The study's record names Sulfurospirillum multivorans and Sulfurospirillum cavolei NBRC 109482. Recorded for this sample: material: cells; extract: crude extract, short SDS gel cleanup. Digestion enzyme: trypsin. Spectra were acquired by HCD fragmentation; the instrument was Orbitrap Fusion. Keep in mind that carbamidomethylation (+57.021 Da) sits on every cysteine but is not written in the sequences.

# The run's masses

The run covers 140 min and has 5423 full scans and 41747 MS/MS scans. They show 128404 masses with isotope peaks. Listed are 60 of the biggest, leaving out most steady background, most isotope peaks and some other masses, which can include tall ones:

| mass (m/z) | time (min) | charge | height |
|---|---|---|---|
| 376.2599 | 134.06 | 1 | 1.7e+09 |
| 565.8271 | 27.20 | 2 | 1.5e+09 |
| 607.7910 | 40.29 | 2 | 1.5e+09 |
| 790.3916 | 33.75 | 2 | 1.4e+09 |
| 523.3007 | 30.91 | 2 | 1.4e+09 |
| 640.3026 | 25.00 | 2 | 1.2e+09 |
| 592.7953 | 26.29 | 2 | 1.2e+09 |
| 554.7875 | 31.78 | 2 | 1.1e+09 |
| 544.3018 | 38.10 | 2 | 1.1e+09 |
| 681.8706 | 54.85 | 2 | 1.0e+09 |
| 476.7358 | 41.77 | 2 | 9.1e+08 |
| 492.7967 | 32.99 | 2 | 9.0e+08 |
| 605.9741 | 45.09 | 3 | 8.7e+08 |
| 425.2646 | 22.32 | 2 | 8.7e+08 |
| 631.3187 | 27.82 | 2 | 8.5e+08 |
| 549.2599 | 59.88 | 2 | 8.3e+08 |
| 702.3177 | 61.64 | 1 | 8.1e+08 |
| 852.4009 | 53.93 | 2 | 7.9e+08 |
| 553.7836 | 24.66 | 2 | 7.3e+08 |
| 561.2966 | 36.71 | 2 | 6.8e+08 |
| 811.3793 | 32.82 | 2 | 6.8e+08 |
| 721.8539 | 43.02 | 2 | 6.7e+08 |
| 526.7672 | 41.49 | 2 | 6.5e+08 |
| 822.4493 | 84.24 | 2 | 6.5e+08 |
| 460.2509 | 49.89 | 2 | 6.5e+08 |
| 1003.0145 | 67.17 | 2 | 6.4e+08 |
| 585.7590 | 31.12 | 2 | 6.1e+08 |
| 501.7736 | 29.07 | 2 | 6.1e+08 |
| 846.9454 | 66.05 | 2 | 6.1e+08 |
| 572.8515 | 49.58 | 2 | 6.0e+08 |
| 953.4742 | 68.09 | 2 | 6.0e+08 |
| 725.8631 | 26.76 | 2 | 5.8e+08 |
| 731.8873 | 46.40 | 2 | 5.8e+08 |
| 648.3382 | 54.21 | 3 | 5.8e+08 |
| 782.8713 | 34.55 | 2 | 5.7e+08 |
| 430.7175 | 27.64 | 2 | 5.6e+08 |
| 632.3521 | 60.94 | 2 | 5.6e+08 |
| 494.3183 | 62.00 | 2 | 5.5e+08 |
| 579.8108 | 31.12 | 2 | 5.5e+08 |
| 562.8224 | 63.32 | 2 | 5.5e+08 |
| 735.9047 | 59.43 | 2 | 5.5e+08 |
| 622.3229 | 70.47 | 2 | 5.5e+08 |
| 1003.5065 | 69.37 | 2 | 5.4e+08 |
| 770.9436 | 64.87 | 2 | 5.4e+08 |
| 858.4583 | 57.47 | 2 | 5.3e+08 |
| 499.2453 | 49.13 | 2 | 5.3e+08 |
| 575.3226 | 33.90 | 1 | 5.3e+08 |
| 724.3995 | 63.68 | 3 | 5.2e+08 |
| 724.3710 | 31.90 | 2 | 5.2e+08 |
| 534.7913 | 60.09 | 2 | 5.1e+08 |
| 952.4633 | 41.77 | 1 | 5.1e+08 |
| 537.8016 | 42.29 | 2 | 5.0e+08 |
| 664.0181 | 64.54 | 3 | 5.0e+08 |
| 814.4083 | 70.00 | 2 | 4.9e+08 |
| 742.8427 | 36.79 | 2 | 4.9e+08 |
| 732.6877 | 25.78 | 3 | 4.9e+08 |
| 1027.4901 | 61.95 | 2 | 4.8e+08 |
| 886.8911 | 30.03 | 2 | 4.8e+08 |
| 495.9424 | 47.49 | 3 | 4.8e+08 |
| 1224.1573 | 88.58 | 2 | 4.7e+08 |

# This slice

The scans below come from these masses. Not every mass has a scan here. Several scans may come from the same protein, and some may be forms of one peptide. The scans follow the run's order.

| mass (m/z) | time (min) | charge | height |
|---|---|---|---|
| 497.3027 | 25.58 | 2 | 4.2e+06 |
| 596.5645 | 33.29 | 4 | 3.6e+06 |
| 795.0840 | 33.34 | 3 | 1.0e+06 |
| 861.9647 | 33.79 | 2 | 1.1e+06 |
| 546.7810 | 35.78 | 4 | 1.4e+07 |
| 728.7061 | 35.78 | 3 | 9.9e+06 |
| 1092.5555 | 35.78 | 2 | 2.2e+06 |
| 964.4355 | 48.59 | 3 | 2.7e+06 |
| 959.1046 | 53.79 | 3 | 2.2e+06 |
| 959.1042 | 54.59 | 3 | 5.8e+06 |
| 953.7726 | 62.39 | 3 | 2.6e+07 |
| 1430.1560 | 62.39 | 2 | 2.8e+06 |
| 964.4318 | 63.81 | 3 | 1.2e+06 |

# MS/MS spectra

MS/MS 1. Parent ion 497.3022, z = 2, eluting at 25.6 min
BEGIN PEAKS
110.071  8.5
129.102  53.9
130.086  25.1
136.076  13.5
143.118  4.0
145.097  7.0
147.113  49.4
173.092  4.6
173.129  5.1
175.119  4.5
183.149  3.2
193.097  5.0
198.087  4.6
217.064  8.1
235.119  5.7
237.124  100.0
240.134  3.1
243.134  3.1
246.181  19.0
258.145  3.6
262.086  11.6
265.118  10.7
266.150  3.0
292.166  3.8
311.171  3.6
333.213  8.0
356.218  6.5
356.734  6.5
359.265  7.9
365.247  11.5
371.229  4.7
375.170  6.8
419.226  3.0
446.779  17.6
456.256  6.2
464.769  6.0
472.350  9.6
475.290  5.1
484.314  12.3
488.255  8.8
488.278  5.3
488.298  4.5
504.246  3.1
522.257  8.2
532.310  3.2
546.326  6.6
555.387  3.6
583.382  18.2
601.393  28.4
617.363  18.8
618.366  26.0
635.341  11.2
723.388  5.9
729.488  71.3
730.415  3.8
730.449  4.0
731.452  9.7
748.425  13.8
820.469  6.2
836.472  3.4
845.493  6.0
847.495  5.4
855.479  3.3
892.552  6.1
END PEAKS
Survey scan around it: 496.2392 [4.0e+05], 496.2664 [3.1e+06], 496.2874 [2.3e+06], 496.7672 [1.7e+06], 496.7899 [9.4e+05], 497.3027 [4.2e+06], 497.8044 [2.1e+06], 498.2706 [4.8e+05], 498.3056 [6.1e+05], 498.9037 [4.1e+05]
Labelled peaks: 237.124 (a2), 729.488 (y6), 129.102 (y1-H2O), 147.113 (y1), 601.393 (y5), 130.086 (y1-NH3), 246.181 (y2), 583.382 (y5-H2O), 446.779 (y7 2+), 748.425 (b6), 136.076 (Y immonium), 484.314 (internal-KEIL), 365.247 (y6 2+), 635.341 (b5), 265.118 (b2), 472.350 (y4), 522.257 (b4), 359.265 (y3), 356.218 (internal-EIL), 356.734 (y6-NH3 2+), 892.552 (y7), 847.495 (b7), 371.229 (internal-KEI), 488.298 (p-H2O 2+), 292.166 (internal-YK), 730.415 (b6-H2O), 258.145 (internal-KE), 240.134 (internal-KE-H2O), 243.134 (internal-EI), 504.246 (b4-H2O)
Suggested sequence: TYKEILVK
Assignment confidence: 0.99
From: Chaperone protein HtpG (htpG, A0AA86AMI3)
Likely also present: M[+15.9949]NIANVSVK [z=2] - 262.086 (b2), 333.213 (y3), 375.170 (b3), 546.326 (y5), 617.363 (y6), 730.449 (y7)

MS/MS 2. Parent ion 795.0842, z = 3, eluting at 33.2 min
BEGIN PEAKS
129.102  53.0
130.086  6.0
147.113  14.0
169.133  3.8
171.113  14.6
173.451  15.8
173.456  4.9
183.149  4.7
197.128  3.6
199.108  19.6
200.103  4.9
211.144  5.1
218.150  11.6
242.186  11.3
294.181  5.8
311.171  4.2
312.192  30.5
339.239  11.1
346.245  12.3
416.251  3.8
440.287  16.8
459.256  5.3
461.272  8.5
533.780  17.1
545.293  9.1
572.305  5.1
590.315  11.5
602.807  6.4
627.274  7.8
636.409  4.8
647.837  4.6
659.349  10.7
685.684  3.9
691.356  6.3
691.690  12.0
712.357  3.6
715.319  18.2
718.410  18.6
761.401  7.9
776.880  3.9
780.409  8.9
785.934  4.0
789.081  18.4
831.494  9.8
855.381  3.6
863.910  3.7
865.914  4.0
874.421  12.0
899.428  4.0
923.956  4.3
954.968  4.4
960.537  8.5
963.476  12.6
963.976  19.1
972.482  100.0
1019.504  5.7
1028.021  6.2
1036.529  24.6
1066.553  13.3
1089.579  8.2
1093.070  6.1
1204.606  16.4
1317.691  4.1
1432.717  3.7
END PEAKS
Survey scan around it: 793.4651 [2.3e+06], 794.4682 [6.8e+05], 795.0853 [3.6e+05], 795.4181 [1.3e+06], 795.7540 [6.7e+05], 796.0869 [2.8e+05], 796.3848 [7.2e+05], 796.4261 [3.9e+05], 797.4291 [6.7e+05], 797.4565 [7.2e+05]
Labelled peaks: 972.482 (y17 2+), 129.102 (y1-H2O), 312.192 (b3), 1036.529 (y18 2+), 199.108 (b2), 963.976 (y17-NH3 2+), 718.410 (y6), 789.081 (p-H2O 3+), 533.780 (b10 2+), 440.287 (b4), 1204.606 (y10), 171.113 (a2), 147.113 (y1), 1066.553 (b10), 963.476 (y17-H2O 2+), 346.245 (y3), 874.421 (y15 2+), 691.690 (y18 3+ iso1), 218.150 (y2), 590.315 (y5), 242.186 (internal-IK), 339.239 (internal-PIK), 659.349 (y11 2+), 831.494 (y7), 545.293 (y9 2+), 960.537 (y8), 461.272 (y4), 1089.579 (y9), 761.401 (y20 3+), 627.274 (internal-PVNNSD), 602.807 (y10 2+), 691.356 (y18 3+), 1028.021 (y18-NH3 2+), 1093.070 (y19 2+), 130.086 (y1-NH3), 294.181 (b3-H2O), 1019.504 (b18 2+), 211.144 (internal-PI), 572.305 (y5-H2O), 636.409 (b6), 183.149 (internal-PI-CO), 647.837 (b12 2+), 923.956 (y16 2+), 311.171 (internal-PVN), 1317.691 (y11), 865.914 (y15-NH3 2+), 776.880 (b14 2+), 416.251 (y7 2+), 169.133 (internal-PV-CO), 1432.717 (y12), 197.128 (internal-PV), 712.357 (b13 2+)
Suggested sequence: TPIKPVNNSDIDEEIKEDKAK
Assignment confidence: 0.99
From: Chaperone protein HtpG (htpG, A0AA86AMI3)

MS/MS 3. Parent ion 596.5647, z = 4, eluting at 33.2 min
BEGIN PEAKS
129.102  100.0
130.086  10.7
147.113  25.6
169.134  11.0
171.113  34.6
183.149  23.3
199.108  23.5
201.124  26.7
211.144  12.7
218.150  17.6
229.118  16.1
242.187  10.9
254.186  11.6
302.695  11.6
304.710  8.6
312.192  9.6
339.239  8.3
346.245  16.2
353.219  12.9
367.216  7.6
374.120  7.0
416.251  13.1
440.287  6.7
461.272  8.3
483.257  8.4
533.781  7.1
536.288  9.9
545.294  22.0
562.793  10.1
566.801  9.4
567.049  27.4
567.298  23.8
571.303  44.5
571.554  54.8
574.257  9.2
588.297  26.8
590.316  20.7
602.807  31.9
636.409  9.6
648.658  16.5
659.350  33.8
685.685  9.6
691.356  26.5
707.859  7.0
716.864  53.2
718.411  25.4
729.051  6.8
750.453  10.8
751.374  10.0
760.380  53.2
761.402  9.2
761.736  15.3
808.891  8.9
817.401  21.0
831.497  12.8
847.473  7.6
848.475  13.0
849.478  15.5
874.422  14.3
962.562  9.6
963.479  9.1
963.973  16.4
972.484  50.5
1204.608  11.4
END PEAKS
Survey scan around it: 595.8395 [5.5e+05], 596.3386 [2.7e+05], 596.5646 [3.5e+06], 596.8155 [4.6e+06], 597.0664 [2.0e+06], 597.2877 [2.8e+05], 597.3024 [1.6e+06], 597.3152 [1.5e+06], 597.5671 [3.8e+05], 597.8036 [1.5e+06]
The same neutral mass as scan 2, in a different charge state and at about the same time. Recurring here: scan 2's y9 2+, y10, y10 2+, y11 2+, y15 2+, y17 2+, y18 3+ and y20 3+.
Labelled peaks: 129.102 (y1-H2O), 571.554 (y20 4+ iso1), 716.864 (y12 2+), 760.380 (y13 2+), 972.484 (y17 2+), 571.303 (y20 4+), 171.113 (a2), 659.350 (y11 2+), 602.807 (y10 2+), 201.124 (y2-NH3), 691.356 (y18 3+), 147.113 (y1), 718.411 (y6), 199.108 (b2), 183.149 (internal-PI-CO), 545.294 (y9 2+), 817.401 (y14 2+), 590.316 (y5), 218.150 (y2), 648.658 (y17 3+), 963.973 (y17-NH3 2+), 346.245 (y3), 229.118 (internal-DI), 761.736 (y20 3+ iso1), 874.422 (y15 2+), 416.251 (y7 2+), 831.497 (y7), 211.144 (internal-PI), 1204.608 (y10), 242.187 (internal-IK), 750.453 (b7), 130.086 (y1-NH3), 751.374 (y13-H2O 2+), 536.288 (y9-H2O 2+), 312.192 (b3), 636.409 (b6), 761.402 (y20 3+), 963.479 (y17-H2O 2+), 808.891 (y14-NH3 2+), 339.239 (internal-PIK), 461.272 (y4), 367.216 (b7-NH3 2+), 847.473 (b8-NH3), 533.781 (b10 2+), 374.120 (internal-DEE), 707.859 (y12-H2O 2+), 729.051 (y19 3+), 440.287 (b4)
Suggested sequence: TPIKPVNNSDIDEEIKEDKAK
Assignment confidence: 0.99
From: Chaperone protein HtpG (htpG, A0AA86AMI3)

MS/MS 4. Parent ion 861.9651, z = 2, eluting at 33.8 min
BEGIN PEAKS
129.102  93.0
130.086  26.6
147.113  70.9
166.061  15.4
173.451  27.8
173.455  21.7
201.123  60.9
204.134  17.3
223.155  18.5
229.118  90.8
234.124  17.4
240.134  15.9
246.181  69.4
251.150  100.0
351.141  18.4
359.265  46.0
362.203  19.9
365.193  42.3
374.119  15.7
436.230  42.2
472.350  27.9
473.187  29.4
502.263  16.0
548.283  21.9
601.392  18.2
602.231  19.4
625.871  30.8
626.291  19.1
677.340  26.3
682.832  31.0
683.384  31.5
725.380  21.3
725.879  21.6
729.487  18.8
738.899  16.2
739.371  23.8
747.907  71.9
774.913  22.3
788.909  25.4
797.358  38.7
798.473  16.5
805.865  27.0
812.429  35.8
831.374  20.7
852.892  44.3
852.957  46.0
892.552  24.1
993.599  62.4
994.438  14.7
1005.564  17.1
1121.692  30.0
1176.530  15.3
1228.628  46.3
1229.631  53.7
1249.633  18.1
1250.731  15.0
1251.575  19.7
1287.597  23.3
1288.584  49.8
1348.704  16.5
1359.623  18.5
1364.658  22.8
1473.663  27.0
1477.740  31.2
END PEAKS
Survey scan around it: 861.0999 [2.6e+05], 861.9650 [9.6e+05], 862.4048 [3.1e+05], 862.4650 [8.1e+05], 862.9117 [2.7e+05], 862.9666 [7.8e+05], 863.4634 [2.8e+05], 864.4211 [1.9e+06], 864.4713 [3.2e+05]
Against scan 1, this peptide measures about 729.33 Da heavier. The peaks in common include that scan's y1, y2, y3, y4, y5, y6 and y7. Shifted by that mass: scan 1's b2 to 994.438 (b8 here), b4 to 1251.575 (b10 here), b5 to 1364.658 (b11 here), b6 to 1477.740 (b12 here).
Labelled peaks: 129.102 (y1-H2O), 229.118 (b2), 747.907 (y12 2+), 147.113 (y1), 246.181 (y2), 993.599 (y8), 201.123 (a2), 359.265 (y3), 852.957 (p-H2O 2+), 812.429 (y13 2+), 683.384 (y11 2+), 1477.740 (b12), 682.832 (b11 2+), 625.871 (y10 2+), 1121.692 (y9), 473.187 (b4), 472.350 (y4), 130.086 (y1-NH3), 788.909 (b13 2+), 892.552 (y7), 739.371 (b12 2+), 1364.658 (b11), 831.374 (b7), 1251.575 (b10), 602.231 (b5), 626.291 (b10 2+), 729.487 (y6), 601.392 (y5), 738.899 (y12-H2O 2+), 374.119 (internal-EED), 1250.731 (y10), 994.438 (b8)
Suggested sequence: VEEDEKTYKEILVK
Assignment confidence: 0.99
From: Chaperone protein HtpG (htpG, A0AA86AMI3)

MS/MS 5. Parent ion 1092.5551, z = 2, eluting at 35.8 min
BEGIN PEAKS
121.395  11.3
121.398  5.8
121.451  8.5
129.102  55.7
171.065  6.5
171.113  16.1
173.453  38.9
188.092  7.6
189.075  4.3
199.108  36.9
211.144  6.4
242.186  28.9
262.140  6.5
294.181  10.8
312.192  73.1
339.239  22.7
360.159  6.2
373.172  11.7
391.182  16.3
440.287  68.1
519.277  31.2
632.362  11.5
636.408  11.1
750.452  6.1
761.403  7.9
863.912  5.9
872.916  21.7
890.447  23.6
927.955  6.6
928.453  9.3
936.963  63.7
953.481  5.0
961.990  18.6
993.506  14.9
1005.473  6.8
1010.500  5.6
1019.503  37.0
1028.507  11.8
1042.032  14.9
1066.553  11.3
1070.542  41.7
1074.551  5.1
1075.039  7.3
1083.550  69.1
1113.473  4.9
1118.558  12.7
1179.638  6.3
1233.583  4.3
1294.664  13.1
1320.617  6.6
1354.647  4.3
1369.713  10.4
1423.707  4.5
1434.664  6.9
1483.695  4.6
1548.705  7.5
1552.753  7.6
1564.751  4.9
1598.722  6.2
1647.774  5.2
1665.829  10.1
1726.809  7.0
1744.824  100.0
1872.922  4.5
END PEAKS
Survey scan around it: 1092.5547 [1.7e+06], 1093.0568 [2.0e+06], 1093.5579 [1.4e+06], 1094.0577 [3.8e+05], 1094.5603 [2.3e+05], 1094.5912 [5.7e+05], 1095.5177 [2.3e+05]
Compared with scan 3, this peptide measures about 199.13 Da lighter. Shared peaks include that scan's b2, b3, b4, b6 and b7. Shifted by that mass: scan 3's y4 to 262.140 (y2 here), y5 to 391.182 (y3 here), y6 to 519.277 (y4 here), y7 to 632.362 (y5 here), y10 to 1005.473 (y8 here).
Labelled peaks: 1744.824 (y15), 312.192 (b3), 1083.550 (p-H2O 2+), 440.287 (b4), 936.963 (y16 2+), 129.102 (y1-H2O), 1019.503 (b18 2+), 199.108 (b2), 519.277 (y4), 242.186 (internal-IK), 890.447 (y7), 339.239 (internal-PIK), 872.916 (y15 2+), 961.990 (b17 2+), 391.182 (y3), 171.113 (a2), 993.506 (y17 2+), 1042.032 (y18 2+), 1294.664 (b12), 1118.558 (y9), 373.172 (y3-H2O), 632.362 (y5), 1066.553 (b10), 636.408 (b6), 294.181 (b3-H2O), 1665.829 (b15), 928.453 (y16-NH3 2+), 761.403 (y6), 1552.753 (b14), 1548.705 (y13), 1726.809 (y15-H2O), 1434.664 (y12), 1005.473 (y8), 1320.617 (y11), 927.955 (y16-H2O 2+), 262.140 (y2), 211.144 (internal-PI), 1179.638 (b11), 750.452 (b7), 863.912 (y15-H2O 2+), 1010.500 (b18-H2O 2+), 1647.774 (y14), 953.481 (b17-NH3 2+), 1872.922 (y16), 1423.707 (b13), 1233.583 (y10)
Suggested sequence: TPIKPVNNSDIDEEIKEDK
Assignment confidence: 0.99
From: Chaperone protein HtpG (htpG, A0AA86AMI3)

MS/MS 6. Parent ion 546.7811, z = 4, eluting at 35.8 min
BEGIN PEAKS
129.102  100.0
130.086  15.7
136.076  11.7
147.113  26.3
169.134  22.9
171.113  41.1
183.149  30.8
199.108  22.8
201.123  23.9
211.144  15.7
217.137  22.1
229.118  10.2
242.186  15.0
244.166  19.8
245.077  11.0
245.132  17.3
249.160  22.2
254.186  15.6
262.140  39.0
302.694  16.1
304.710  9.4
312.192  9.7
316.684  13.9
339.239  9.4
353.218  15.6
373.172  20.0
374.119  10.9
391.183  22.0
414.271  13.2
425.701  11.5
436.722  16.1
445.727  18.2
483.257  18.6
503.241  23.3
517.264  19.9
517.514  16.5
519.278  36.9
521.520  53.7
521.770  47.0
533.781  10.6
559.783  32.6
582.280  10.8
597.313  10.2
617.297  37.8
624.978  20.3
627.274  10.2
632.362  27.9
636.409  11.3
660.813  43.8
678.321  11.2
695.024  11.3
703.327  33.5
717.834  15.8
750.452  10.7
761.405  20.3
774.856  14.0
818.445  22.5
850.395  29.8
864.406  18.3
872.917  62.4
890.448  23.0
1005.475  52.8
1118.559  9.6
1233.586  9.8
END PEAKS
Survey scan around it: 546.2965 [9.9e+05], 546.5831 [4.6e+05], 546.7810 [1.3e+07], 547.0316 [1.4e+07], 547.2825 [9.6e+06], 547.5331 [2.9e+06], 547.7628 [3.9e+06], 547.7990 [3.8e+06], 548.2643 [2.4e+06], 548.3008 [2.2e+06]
Same neutral mass as scan 5, at another charge and at about the same time. The peaks in common include scan 5's y4, y5, y6, y7, y8, y9, y10 and y15 2+.
Labelled peaks: 129.102 (y1-H2O), 872.917 (y15 2+), 521.520 (y18 4+), 1005.475 (y8), 521.770 (y18 4+ iso1), 660.813 (y11 2+), 171.113 (a2), 262.140 (y2), 617.297 (y10 2+), 519.278 (y4), 559.783 (y9 2+), 183.149 (internal-PI-CO), 632.362 (y5), 147.113 (y1), 201.123 (internal-DI-CO), 503.241 (y8 2+), 890.448 (y7), 199.108 (b2), 391.183 (y3), 624.978 (y16 3+), 761.405 (y6), 373.172 (y3-H2O), 864.406 (y15-NH3 2+), 445.727 (y7 2+), 436.722 (y7-H2O 2+), 717.834 (y12 2+), 130.086 (y1-NH3), 211.144 (internal-PI), 242.186 (internal-IK), 774.856 (y13 2+), 316.684 (y5 2+), 695.024 (y18 3+), 636.409 (b6), 245.077 (internal-DE), 374.119 (internal-DEE), 582.280 (y15 3+), 750.452 (b7), 533.781 (b10 2+), 229.118 (internal-DI), 627.274 (internal-PVNNSD), 1233.586 (y10), 312.192 (b3), 1118.559 (y9), 339.239 (internal-PIK)
Suggested sequence: TPIKPVNNSDIDEEIKEDK
Assignment confidence: 0.99
From: Chaperone protein HtpG (htpG, A0AA86AMI3)

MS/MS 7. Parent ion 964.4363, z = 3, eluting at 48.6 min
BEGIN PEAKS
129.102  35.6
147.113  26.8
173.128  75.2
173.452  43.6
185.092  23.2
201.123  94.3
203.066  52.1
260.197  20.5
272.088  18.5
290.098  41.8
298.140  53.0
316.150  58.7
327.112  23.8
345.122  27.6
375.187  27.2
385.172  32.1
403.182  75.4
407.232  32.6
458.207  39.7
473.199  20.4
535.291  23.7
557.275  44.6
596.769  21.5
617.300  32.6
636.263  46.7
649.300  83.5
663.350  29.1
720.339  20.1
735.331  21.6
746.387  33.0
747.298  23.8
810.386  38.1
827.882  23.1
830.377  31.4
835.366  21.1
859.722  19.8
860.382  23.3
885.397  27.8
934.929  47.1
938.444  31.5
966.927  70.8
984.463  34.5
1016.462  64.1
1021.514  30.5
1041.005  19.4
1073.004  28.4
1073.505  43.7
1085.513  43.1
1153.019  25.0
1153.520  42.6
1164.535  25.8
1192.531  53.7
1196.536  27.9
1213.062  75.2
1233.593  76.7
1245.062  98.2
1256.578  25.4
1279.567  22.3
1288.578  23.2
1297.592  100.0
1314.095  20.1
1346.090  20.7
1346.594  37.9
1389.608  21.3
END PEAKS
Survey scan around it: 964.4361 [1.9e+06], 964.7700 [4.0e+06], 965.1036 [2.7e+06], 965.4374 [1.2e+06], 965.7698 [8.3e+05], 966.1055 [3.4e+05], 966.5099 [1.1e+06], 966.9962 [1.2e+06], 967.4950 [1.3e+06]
Labelled peaks: 1297.592 (y10), 1245.062 (y20 2+), 201.123 (b2), 649.300 (y10 2+), 1233.593 (y10-CH4SO), 403.182 (b4), 1213.062 (y20-CH4SO 2+), 173.128 (a2), 966.927 (y15 2+), 1016.462 (y16 2+), 316.150 (b3), 298.140 (b3-H2O), 203.066 (internal-SD), 934.929 (y15-CH4SO 2+), 557.275 (internal-PSCLV), 1073.505 (y17 2+ iso1), 1085.513 (y8), 1153.520 (y18 2+ iso1), 290.098 (internal-SDS), 458.207 (internal-PSCL), 810.386 (y6), 1346.594 (y22 2+ iso1), 129.102 (y1-H2O), 984.463 (y16-CH4SO 2+), 746.387 (y6-CH4SO), 407.232 (y3), 617.300 (y10-CH4SO 2+), 385.172 (b4-H2O), 938.444 (y7), 1021.514 (y8-CH4SO), 663.350 (y5), 1073.004 (y17 2+), 1196.536 (y19 2+), 885.397 (y14 2+), 345.122 (internal-PSC), 375.187 (a4), 147.113 (y1), 1164.535 (y19-CH4SO 2+), 1256.578 (y21-CH4SO 2+), 1153.019 (y18 2+), 327.112 (internal-PSC-H2O), 747.298 (b7), 535.291 (y4), 860.382 (b8), 185.092 (internal-SP), 1288.578 (y21 2+), 827.882 (y13 2+), 1389.608 (y23 2+), 1346.090 (y22 2+), 260.197 (y2), 473.199 (internal-DKND), 720.339 (internal-PSCLVY), 1314.095 (y22-CH4SO 2+), 1041.005 (y17-CH4SO 2+), 272.088 (internal-SDS-H2O)
Suggested sequence: LSDSPSCLVYDKNDPDFQM[+15.9949]QQM[+15.9949]LK
Assignment confidence: 0.99
From: Chaperone protein HtpG (htpG, A0AA86AMI3)

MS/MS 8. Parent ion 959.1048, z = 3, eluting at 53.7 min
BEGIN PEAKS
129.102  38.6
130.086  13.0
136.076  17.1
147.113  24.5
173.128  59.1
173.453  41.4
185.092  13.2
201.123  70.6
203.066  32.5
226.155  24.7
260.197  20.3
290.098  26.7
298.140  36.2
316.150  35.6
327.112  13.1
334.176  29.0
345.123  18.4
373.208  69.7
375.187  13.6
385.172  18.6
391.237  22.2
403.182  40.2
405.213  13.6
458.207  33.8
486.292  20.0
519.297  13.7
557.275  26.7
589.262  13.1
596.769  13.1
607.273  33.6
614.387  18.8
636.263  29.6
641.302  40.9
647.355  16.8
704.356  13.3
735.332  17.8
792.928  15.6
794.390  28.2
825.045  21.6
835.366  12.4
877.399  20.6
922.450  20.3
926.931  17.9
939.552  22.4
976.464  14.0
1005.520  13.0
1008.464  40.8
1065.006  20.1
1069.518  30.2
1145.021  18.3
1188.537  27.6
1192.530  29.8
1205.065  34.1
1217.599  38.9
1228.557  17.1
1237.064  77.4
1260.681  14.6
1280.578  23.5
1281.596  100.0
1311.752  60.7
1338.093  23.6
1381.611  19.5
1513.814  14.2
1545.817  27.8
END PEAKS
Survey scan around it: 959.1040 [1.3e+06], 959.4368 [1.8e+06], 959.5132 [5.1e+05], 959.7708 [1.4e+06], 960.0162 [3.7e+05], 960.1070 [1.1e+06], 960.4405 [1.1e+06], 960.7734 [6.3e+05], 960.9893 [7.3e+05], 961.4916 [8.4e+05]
Relative to scan 7, this peptide measures about 15.99 Da lighter. Recurring here: that scan's b2, b3, b4, y1 and y2. Moved by the same mass: scan 7's y3 to 391.237, y4 to 519.297, y5 to 647.355, y6 to 794.390, y7 to 922.450.
Labelled peaks: 1281.596 (y10), 1237.064 (y20 2+), 201.123 (b2), 173.128 (a2), 641.302 (y10 2+), 1008.464 (y16 2+), 403.182 (b4), 1217.599 (y10-CH4SO), 129.102 (y1-H2O), 298.140 (b3-H2O), 316.150 (b3), 1205.065 (y20-CH4SO 2+), 458.207 (internal-PSCL), 203.066 (internal-SD), 1069.518 (y8), 794.390 (y6), 1188.537 (y19 2+), 557.275 (internal-PSCLV), 290.098 (internal-SDS), 147.113 (y1), 1338.093 (y22 2+), 1280.578 (y21 2+), 391.237 (y3), 877.399 (y14 2+), 922.450 (y7), 260.197 (y2), 1065.006 (y17 2+), 1381.611 (y23 2+), 385.172 (b4-H2O), 345.123 (internal-PSC), 1145.021 (y18 2+), 136.076 (Y immonium), 1228.557 (y20-NH3 2+), 647.355 (y5), 976.464 (y16-CH4SO 2+), 519.297 (y4), 375.187 (a4), 185.092 (internal-SP), 327.112 (internal-PSC-H2O), 1005.520 (y8-CH4SO), 130.086 (y1-NH3)
Suggested sequence: LSDSPSCLVYDKNDPDFQM[+15.9949]QQMLK
Assignment confidence: 0.98
From: Chaperone protein HtpG (htpG, A0AA86AMI3)

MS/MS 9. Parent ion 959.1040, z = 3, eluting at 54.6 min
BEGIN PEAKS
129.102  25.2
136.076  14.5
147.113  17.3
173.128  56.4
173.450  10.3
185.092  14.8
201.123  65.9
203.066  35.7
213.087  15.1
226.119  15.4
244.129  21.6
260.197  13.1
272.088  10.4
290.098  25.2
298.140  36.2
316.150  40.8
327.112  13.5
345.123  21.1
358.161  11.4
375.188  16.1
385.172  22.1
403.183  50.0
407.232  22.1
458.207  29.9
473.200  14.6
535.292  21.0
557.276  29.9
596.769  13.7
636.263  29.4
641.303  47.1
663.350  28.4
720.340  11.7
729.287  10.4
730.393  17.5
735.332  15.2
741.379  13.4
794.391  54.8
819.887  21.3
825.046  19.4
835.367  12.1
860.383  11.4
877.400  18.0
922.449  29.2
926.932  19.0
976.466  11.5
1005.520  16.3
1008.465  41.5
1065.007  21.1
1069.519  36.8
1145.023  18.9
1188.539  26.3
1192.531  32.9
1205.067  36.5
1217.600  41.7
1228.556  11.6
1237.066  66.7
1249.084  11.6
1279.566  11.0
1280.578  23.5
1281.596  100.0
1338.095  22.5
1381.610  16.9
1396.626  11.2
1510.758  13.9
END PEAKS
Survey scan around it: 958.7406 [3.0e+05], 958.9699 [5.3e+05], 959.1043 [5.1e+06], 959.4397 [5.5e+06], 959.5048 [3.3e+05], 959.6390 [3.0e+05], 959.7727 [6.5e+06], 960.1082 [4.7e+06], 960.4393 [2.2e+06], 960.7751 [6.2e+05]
Same precursor as scan 8. A modification may sit on another residue here, which would move the fragments between the two sites. The peaks in common include that scan's y16 2+, y17 2+, y18 2+, y19 2+, y20 2+, y21 2+, y22 2+ and y23 2+.
Labelled peaks: 1281.596 (y10), 1237.066 (y20 2+), 201.123 (b2), 173.128 (a2), 794.391 (y6), 403.183 (b4), 641.303 (y10 2+), 1217.600 (y10-CH4SO), 1008.465 (y16 2+), 316.150 (b3), 1069.519 (y8), 1205.067 (y20-CH4SO 2+), 298.140 (b3-H2O), 203.066 (internal-SD), 458.207 (internal-PSCL), 557.276 (internal-PSCLV), 922.449 (y7), 663.350 (y5), 1188.539 (y19 2+), 129.102 (y1-H2O), 290.098 (internal-SDS), 1280.578 (y21 2+), 1338.095 (y22 2+), 385.172 (b4-H2O), 407.232 (y3), 244.129 (internal-DK), 819.887 (y13 2+), 345.123 (internal-PSC), 1065.007 (y17 2+), 535.292 (y4), 1145.023 (y18 2+), 877.400 (y14 2+), 730.393 (y6-CH4SO), 147.113 (y1), 1381.610 (y23 2+), 1005.520 (y8-CH4SO), 375.188 (a4), 213.087 (internal-DP), 185.092 (internal-SP), 473.200 (internal-DKND), 136.076 (Y immonium), 327.112 (internal-PSC-H2O), 260.197 (y2), 720.340 (internal-PSCLVY), 1228.556 (y20-NH3 2+), 976.466 (y16-CH4SO 2+), 860.383 (b8), 1396.626 (y11), 729.287 (b7-H2O), 272.088 (internal-SDS-H2O)
Suggested sequence: LSDSPSCLVYDKNDPDFQMQQM[+15.9949]LK
Assignment confidence: 0.98
From: Chaperone protein HtpG (htpG, A0AA86AMI3)

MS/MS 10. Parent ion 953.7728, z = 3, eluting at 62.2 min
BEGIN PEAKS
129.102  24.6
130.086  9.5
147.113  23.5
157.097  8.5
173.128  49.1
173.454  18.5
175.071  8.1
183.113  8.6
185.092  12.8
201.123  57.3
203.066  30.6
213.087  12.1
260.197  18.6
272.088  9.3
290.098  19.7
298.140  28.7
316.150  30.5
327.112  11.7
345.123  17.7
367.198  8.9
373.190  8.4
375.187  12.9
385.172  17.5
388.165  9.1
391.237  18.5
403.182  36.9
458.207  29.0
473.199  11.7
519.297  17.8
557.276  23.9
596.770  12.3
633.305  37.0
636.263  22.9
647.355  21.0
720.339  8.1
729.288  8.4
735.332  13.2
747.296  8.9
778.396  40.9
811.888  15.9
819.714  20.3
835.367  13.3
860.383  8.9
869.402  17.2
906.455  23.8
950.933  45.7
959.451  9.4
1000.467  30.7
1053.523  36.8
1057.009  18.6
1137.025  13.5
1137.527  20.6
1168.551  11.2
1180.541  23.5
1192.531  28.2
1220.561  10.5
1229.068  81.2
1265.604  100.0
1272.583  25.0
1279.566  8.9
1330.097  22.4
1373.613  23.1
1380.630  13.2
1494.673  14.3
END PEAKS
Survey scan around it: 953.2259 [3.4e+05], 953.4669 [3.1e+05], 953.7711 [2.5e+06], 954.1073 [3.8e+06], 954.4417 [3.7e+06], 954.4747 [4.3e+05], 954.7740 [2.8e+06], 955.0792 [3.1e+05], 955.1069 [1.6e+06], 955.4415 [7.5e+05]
Relative to scan 9, the neutral mass is about 15.99 Da lighter. Shared peaks include scan 9's b2, b3, b4, b8, y1 and y2. Shifted by that mass: scan 9's y3 to 391.237, y4 to 519.297, y5 to 647.355, y6 to 778.396, y7 to 906.455.
Labelled peaks: 1265.604 (y10), 1229.068 (y20 2+), 201.123 (b2), 173.128 (a2), 950.933 (y15 2+), 778.396 (y6), 633.305 (y10 2+), 403.182 (b4), 1053.523 (y8), 1000.467 (y16 2+), 203.066 (internal-SD), 316.150 (b3), 458.207 (internal-PSCL), 298.140 (b3-H2O), 1272.583 (y21 2+), 129.102 (y1-H2O), 557.276 (internal-PSCLV), 906.455 (y7), 1180.541 (y19 2+), 147.113 (y1), 1373.613 (y23 2+), 1330.097 (y22 2+), 647.355 (y5), 1137.527 (y18 2+ iso1), 290.098 (internal-SDS), 1057.009 (y17 2+), 260.197 (y2), 391.237 (y3), 519.297 (y4), 345.123 (internal-PSC), 385.172 (b4-H2O), 869.402 (y14 2+), 811.888 (y13 2+), 1494.673 (y12), 1137.025 (y18 2+), 1380.630 (y11), 375.187 (a4), 185.092 (internal-SP), 213.087 (internal-DP), 327.112 (internal-PSC-H2O), 473.199 (internal-DKND), 1168.551 (y9), 1220.561 (y20-NH3 2+), 130.086 (y1-NH3), 959.451 (b9), 272.088 (internal-SDS-H2O), 388.165 (internal-QMQ), 747.296 (b7), 860.383 (b8), 183.113 (b2-H2O), 157.097 (internal-SP-CO), 373.190 (internal-CLV), 729.288 (b7-H2O), 175.071 (internal-SD-CO), 720.339 (internal-PSCLVY)
Suggested sequence: LSDSPSCLVYDKNDPDFQMQQMLK
Assignment confidence: 0.99
From: Chaperone protein HtpG (htpG, A0AA86AMI3)

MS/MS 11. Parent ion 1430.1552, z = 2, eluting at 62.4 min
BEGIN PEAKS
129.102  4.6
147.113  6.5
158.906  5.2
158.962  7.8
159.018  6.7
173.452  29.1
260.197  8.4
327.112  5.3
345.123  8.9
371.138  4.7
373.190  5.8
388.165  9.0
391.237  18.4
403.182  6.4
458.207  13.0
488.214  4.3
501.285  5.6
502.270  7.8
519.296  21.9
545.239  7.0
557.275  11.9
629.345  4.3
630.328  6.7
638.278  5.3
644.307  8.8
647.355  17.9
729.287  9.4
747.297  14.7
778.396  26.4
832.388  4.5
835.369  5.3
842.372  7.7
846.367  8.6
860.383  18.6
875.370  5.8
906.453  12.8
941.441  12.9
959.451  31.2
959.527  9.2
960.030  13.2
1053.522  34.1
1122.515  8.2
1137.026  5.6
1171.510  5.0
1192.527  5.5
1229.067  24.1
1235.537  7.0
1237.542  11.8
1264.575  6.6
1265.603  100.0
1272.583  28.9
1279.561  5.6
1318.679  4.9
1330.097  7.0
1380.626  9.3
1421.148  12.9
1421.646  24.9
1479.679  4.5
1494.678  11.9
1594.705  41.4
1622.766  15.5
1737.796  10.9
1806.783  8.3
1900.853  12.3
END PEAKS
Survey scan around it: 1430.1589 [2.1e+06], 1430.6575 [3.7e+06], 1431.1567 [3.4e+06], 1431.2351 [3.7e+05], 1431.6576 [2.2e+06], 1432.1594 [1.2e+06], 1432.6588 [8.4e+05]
Same neutral mass as scan 10, at another charge and at about the same time. The peaks in common include scan 10's y8, y10, y11, y12, y18 2+, y20 2+, y21 2+ and y22 2+.
Labelled peaks: 1265.603 (y10), 1594.705 (b14), 1053.522 (y8), 959.451 (b9), 1272.583 (y21 2+), 778.396 (y6), 1421.646 (p-NH3 2+), 1229.067 (y20 2+), 519.296 (y4), 860.383 (b8), 391.237 (y3), 647.355 (y5), 1622.766 (y13), 747.297 (b7), 458.207 (internal-PSCL), 941.441 (b9-H2O), 1421.148 (p-H2O 2+), 906.453 (y7), 1900.853 (y15), 1494.678 (y12), 557.275 (internal-PSCLV), 1237.542 (b11), 1737.796 (y14), 729.287 (b7-H2O), 1380.626 (y11), 388.165 (internal-QMQ), 345.123 (internal-PSC), 260.197 (y2), 1806.783 (b16), 1122.515 (b10), 502.270 (y4-NH3), 842.372 (b8-H2O), 1330.097 (y22 2+), 630.328 (y5-NH3), 147.113 (y1), 403.182 (b4), 373.190 (internal-CLV), 501.285 (y4-H2O), 1137.026 (y18 2+), 327.112 (internal-PSC-H2O), 129.102 (y1-H2O), 1479.679 (b13), 832.388 (a8), 488.214 (internal-PDFQ)
Suggested sequence: LSDSPSCLVYDKNDPDFQMQQMLK
Assignment confidence: 0.99
From: Chaperone protein HtpG (htpG, A0AA86AMI3)

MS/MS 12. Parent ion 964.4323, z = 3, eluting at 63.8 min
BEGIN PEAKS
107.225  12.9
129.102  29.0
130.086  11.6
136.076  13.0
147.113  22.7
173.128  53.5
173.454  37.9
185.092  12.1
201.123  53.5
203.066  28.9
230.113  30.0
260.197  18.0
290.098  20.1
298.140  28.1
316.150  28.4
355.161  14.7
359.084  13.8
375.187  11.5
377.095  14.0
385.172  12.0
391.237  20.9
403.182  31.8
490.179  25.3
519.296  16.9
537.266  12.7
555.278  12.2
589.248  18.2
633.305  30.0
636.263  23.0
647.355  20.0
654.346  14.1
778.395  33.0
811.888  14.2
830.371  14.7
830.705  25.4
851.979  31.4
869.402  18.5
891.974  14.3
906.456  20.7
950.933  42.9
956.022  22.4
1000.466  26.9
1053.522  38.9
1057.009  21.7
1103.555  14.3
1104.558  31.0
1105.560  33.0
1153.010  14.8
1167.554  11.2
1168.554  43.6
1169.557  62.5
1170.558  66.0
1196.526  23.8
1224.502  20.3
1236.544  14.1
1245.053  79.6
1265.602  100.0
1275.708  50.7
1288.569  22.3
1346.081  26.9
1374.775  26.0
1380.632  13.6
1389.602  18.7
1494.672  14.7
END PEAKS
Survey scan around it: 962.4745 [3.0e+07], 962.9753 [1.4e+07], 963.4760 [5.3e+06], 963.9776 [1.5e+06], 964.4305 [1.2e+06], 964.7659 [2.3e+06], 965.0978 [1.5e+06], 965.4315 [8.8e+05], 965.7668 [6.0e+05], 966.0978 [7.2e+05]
Same precursor as scan 7, but 15 min later. A modification may sit on another residue here, which would move the fragments between the two sites. Recurring here: scan 7's y1, y2, y18 2+, y19 2+, y20 2+, y21 2+, y22 2+ and y23 2+.
Labelled peaks: 1245.053 (y20 2+), 173.128 (a2), 201.123 (b2), 403.182 (b4), 129.102 (y1-H2O), 316.150 (b3), 298.140 (b3-H2O), 1346.081 (y22 2+), 1196.526 (y19 2+), 147.113 (y1), 1288.569 (y21 2+), 391.237 (y3), 290.098 (internal-SDS), 647.355 (y5), 1389.602 (y23 2+), 260.197 (y2), 519.296 (y4), 1153.010 (y18 2+), 1236.544 (y20-NH3 2+), 136.076 (Y immonium), 385.172 (b4-H2O), 130.086 (y1-NH3), 375.187 (a4)
Suggested sequence: LSDSPSCLVYDKNDP[+15.9949]DFQM[+15.9949]QQMLK
Assignment confidence: 0.65
Competing matches: LSDSPSCLVYDKNDPDFQM[+15.9949]QQM[+15.9949]LK (confidence 0.20)
The fragments leave the site open.
From: Chaperone protein HtpG (htpG, A0AA86AMI3)

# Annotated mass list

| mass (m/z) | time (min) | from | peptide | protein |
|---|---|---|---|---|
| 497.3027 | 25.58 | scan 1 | TYKEILVK | htpG |
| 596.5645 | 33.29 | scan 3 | TPIKPVNNSDIDEEIKEDKAK | htpG |
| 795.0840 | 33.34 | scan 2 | TPIKPVNNSDIDEEIKEDKAK | htpG |
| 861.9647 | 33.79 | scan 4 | VEEDEKTYKEILVK | htpG |
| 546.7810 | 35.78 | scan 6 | TPIKPVNNSDIDEEIKEDK | htpG |
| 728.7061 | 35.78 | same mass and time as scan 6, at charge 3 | TPIKPVNNSDIDEEIKEDK | htpG |
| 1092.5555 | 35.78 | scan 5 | TPIKPVNNSDIDEEIKEDK | htpG |
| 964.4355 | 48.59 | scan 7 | LSDSPSCLVYDKNDPDFQM[+15.9949]QQM[+15.9949]LK | htpG |
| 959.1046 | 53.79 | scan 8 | LSDSPSCLVYDKNDPDFQM[+15.9949]QQMLK | htpG |
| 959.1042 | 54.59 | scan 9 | LSDSPSCLVYDKNDPDFQMQQM[+15.9949]LK | htpG |
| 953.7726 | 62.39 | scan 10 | LSDSPSCLVYDKNDPDFQMQQMLK | htpG |
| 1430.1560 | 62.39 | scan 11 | LSDSPSCLVYDKNDPDFQMQQMLK | htpG |
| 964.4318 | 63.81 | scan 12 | LSDSPSCLVYDKNDP[+15.9949]DFQM[+15.9949]QQMLK (site uncertain) | htpG |

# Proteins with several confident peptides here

- Scans 1, 2, 3, 4, 5, 6, 7, 8, 9, 10, 11 and 12: 5 peptides of Chaperone protein HtpG (htpG, A0AA86AMI3). These scans cover residues 476-510 and 528-551 of its 623 residues.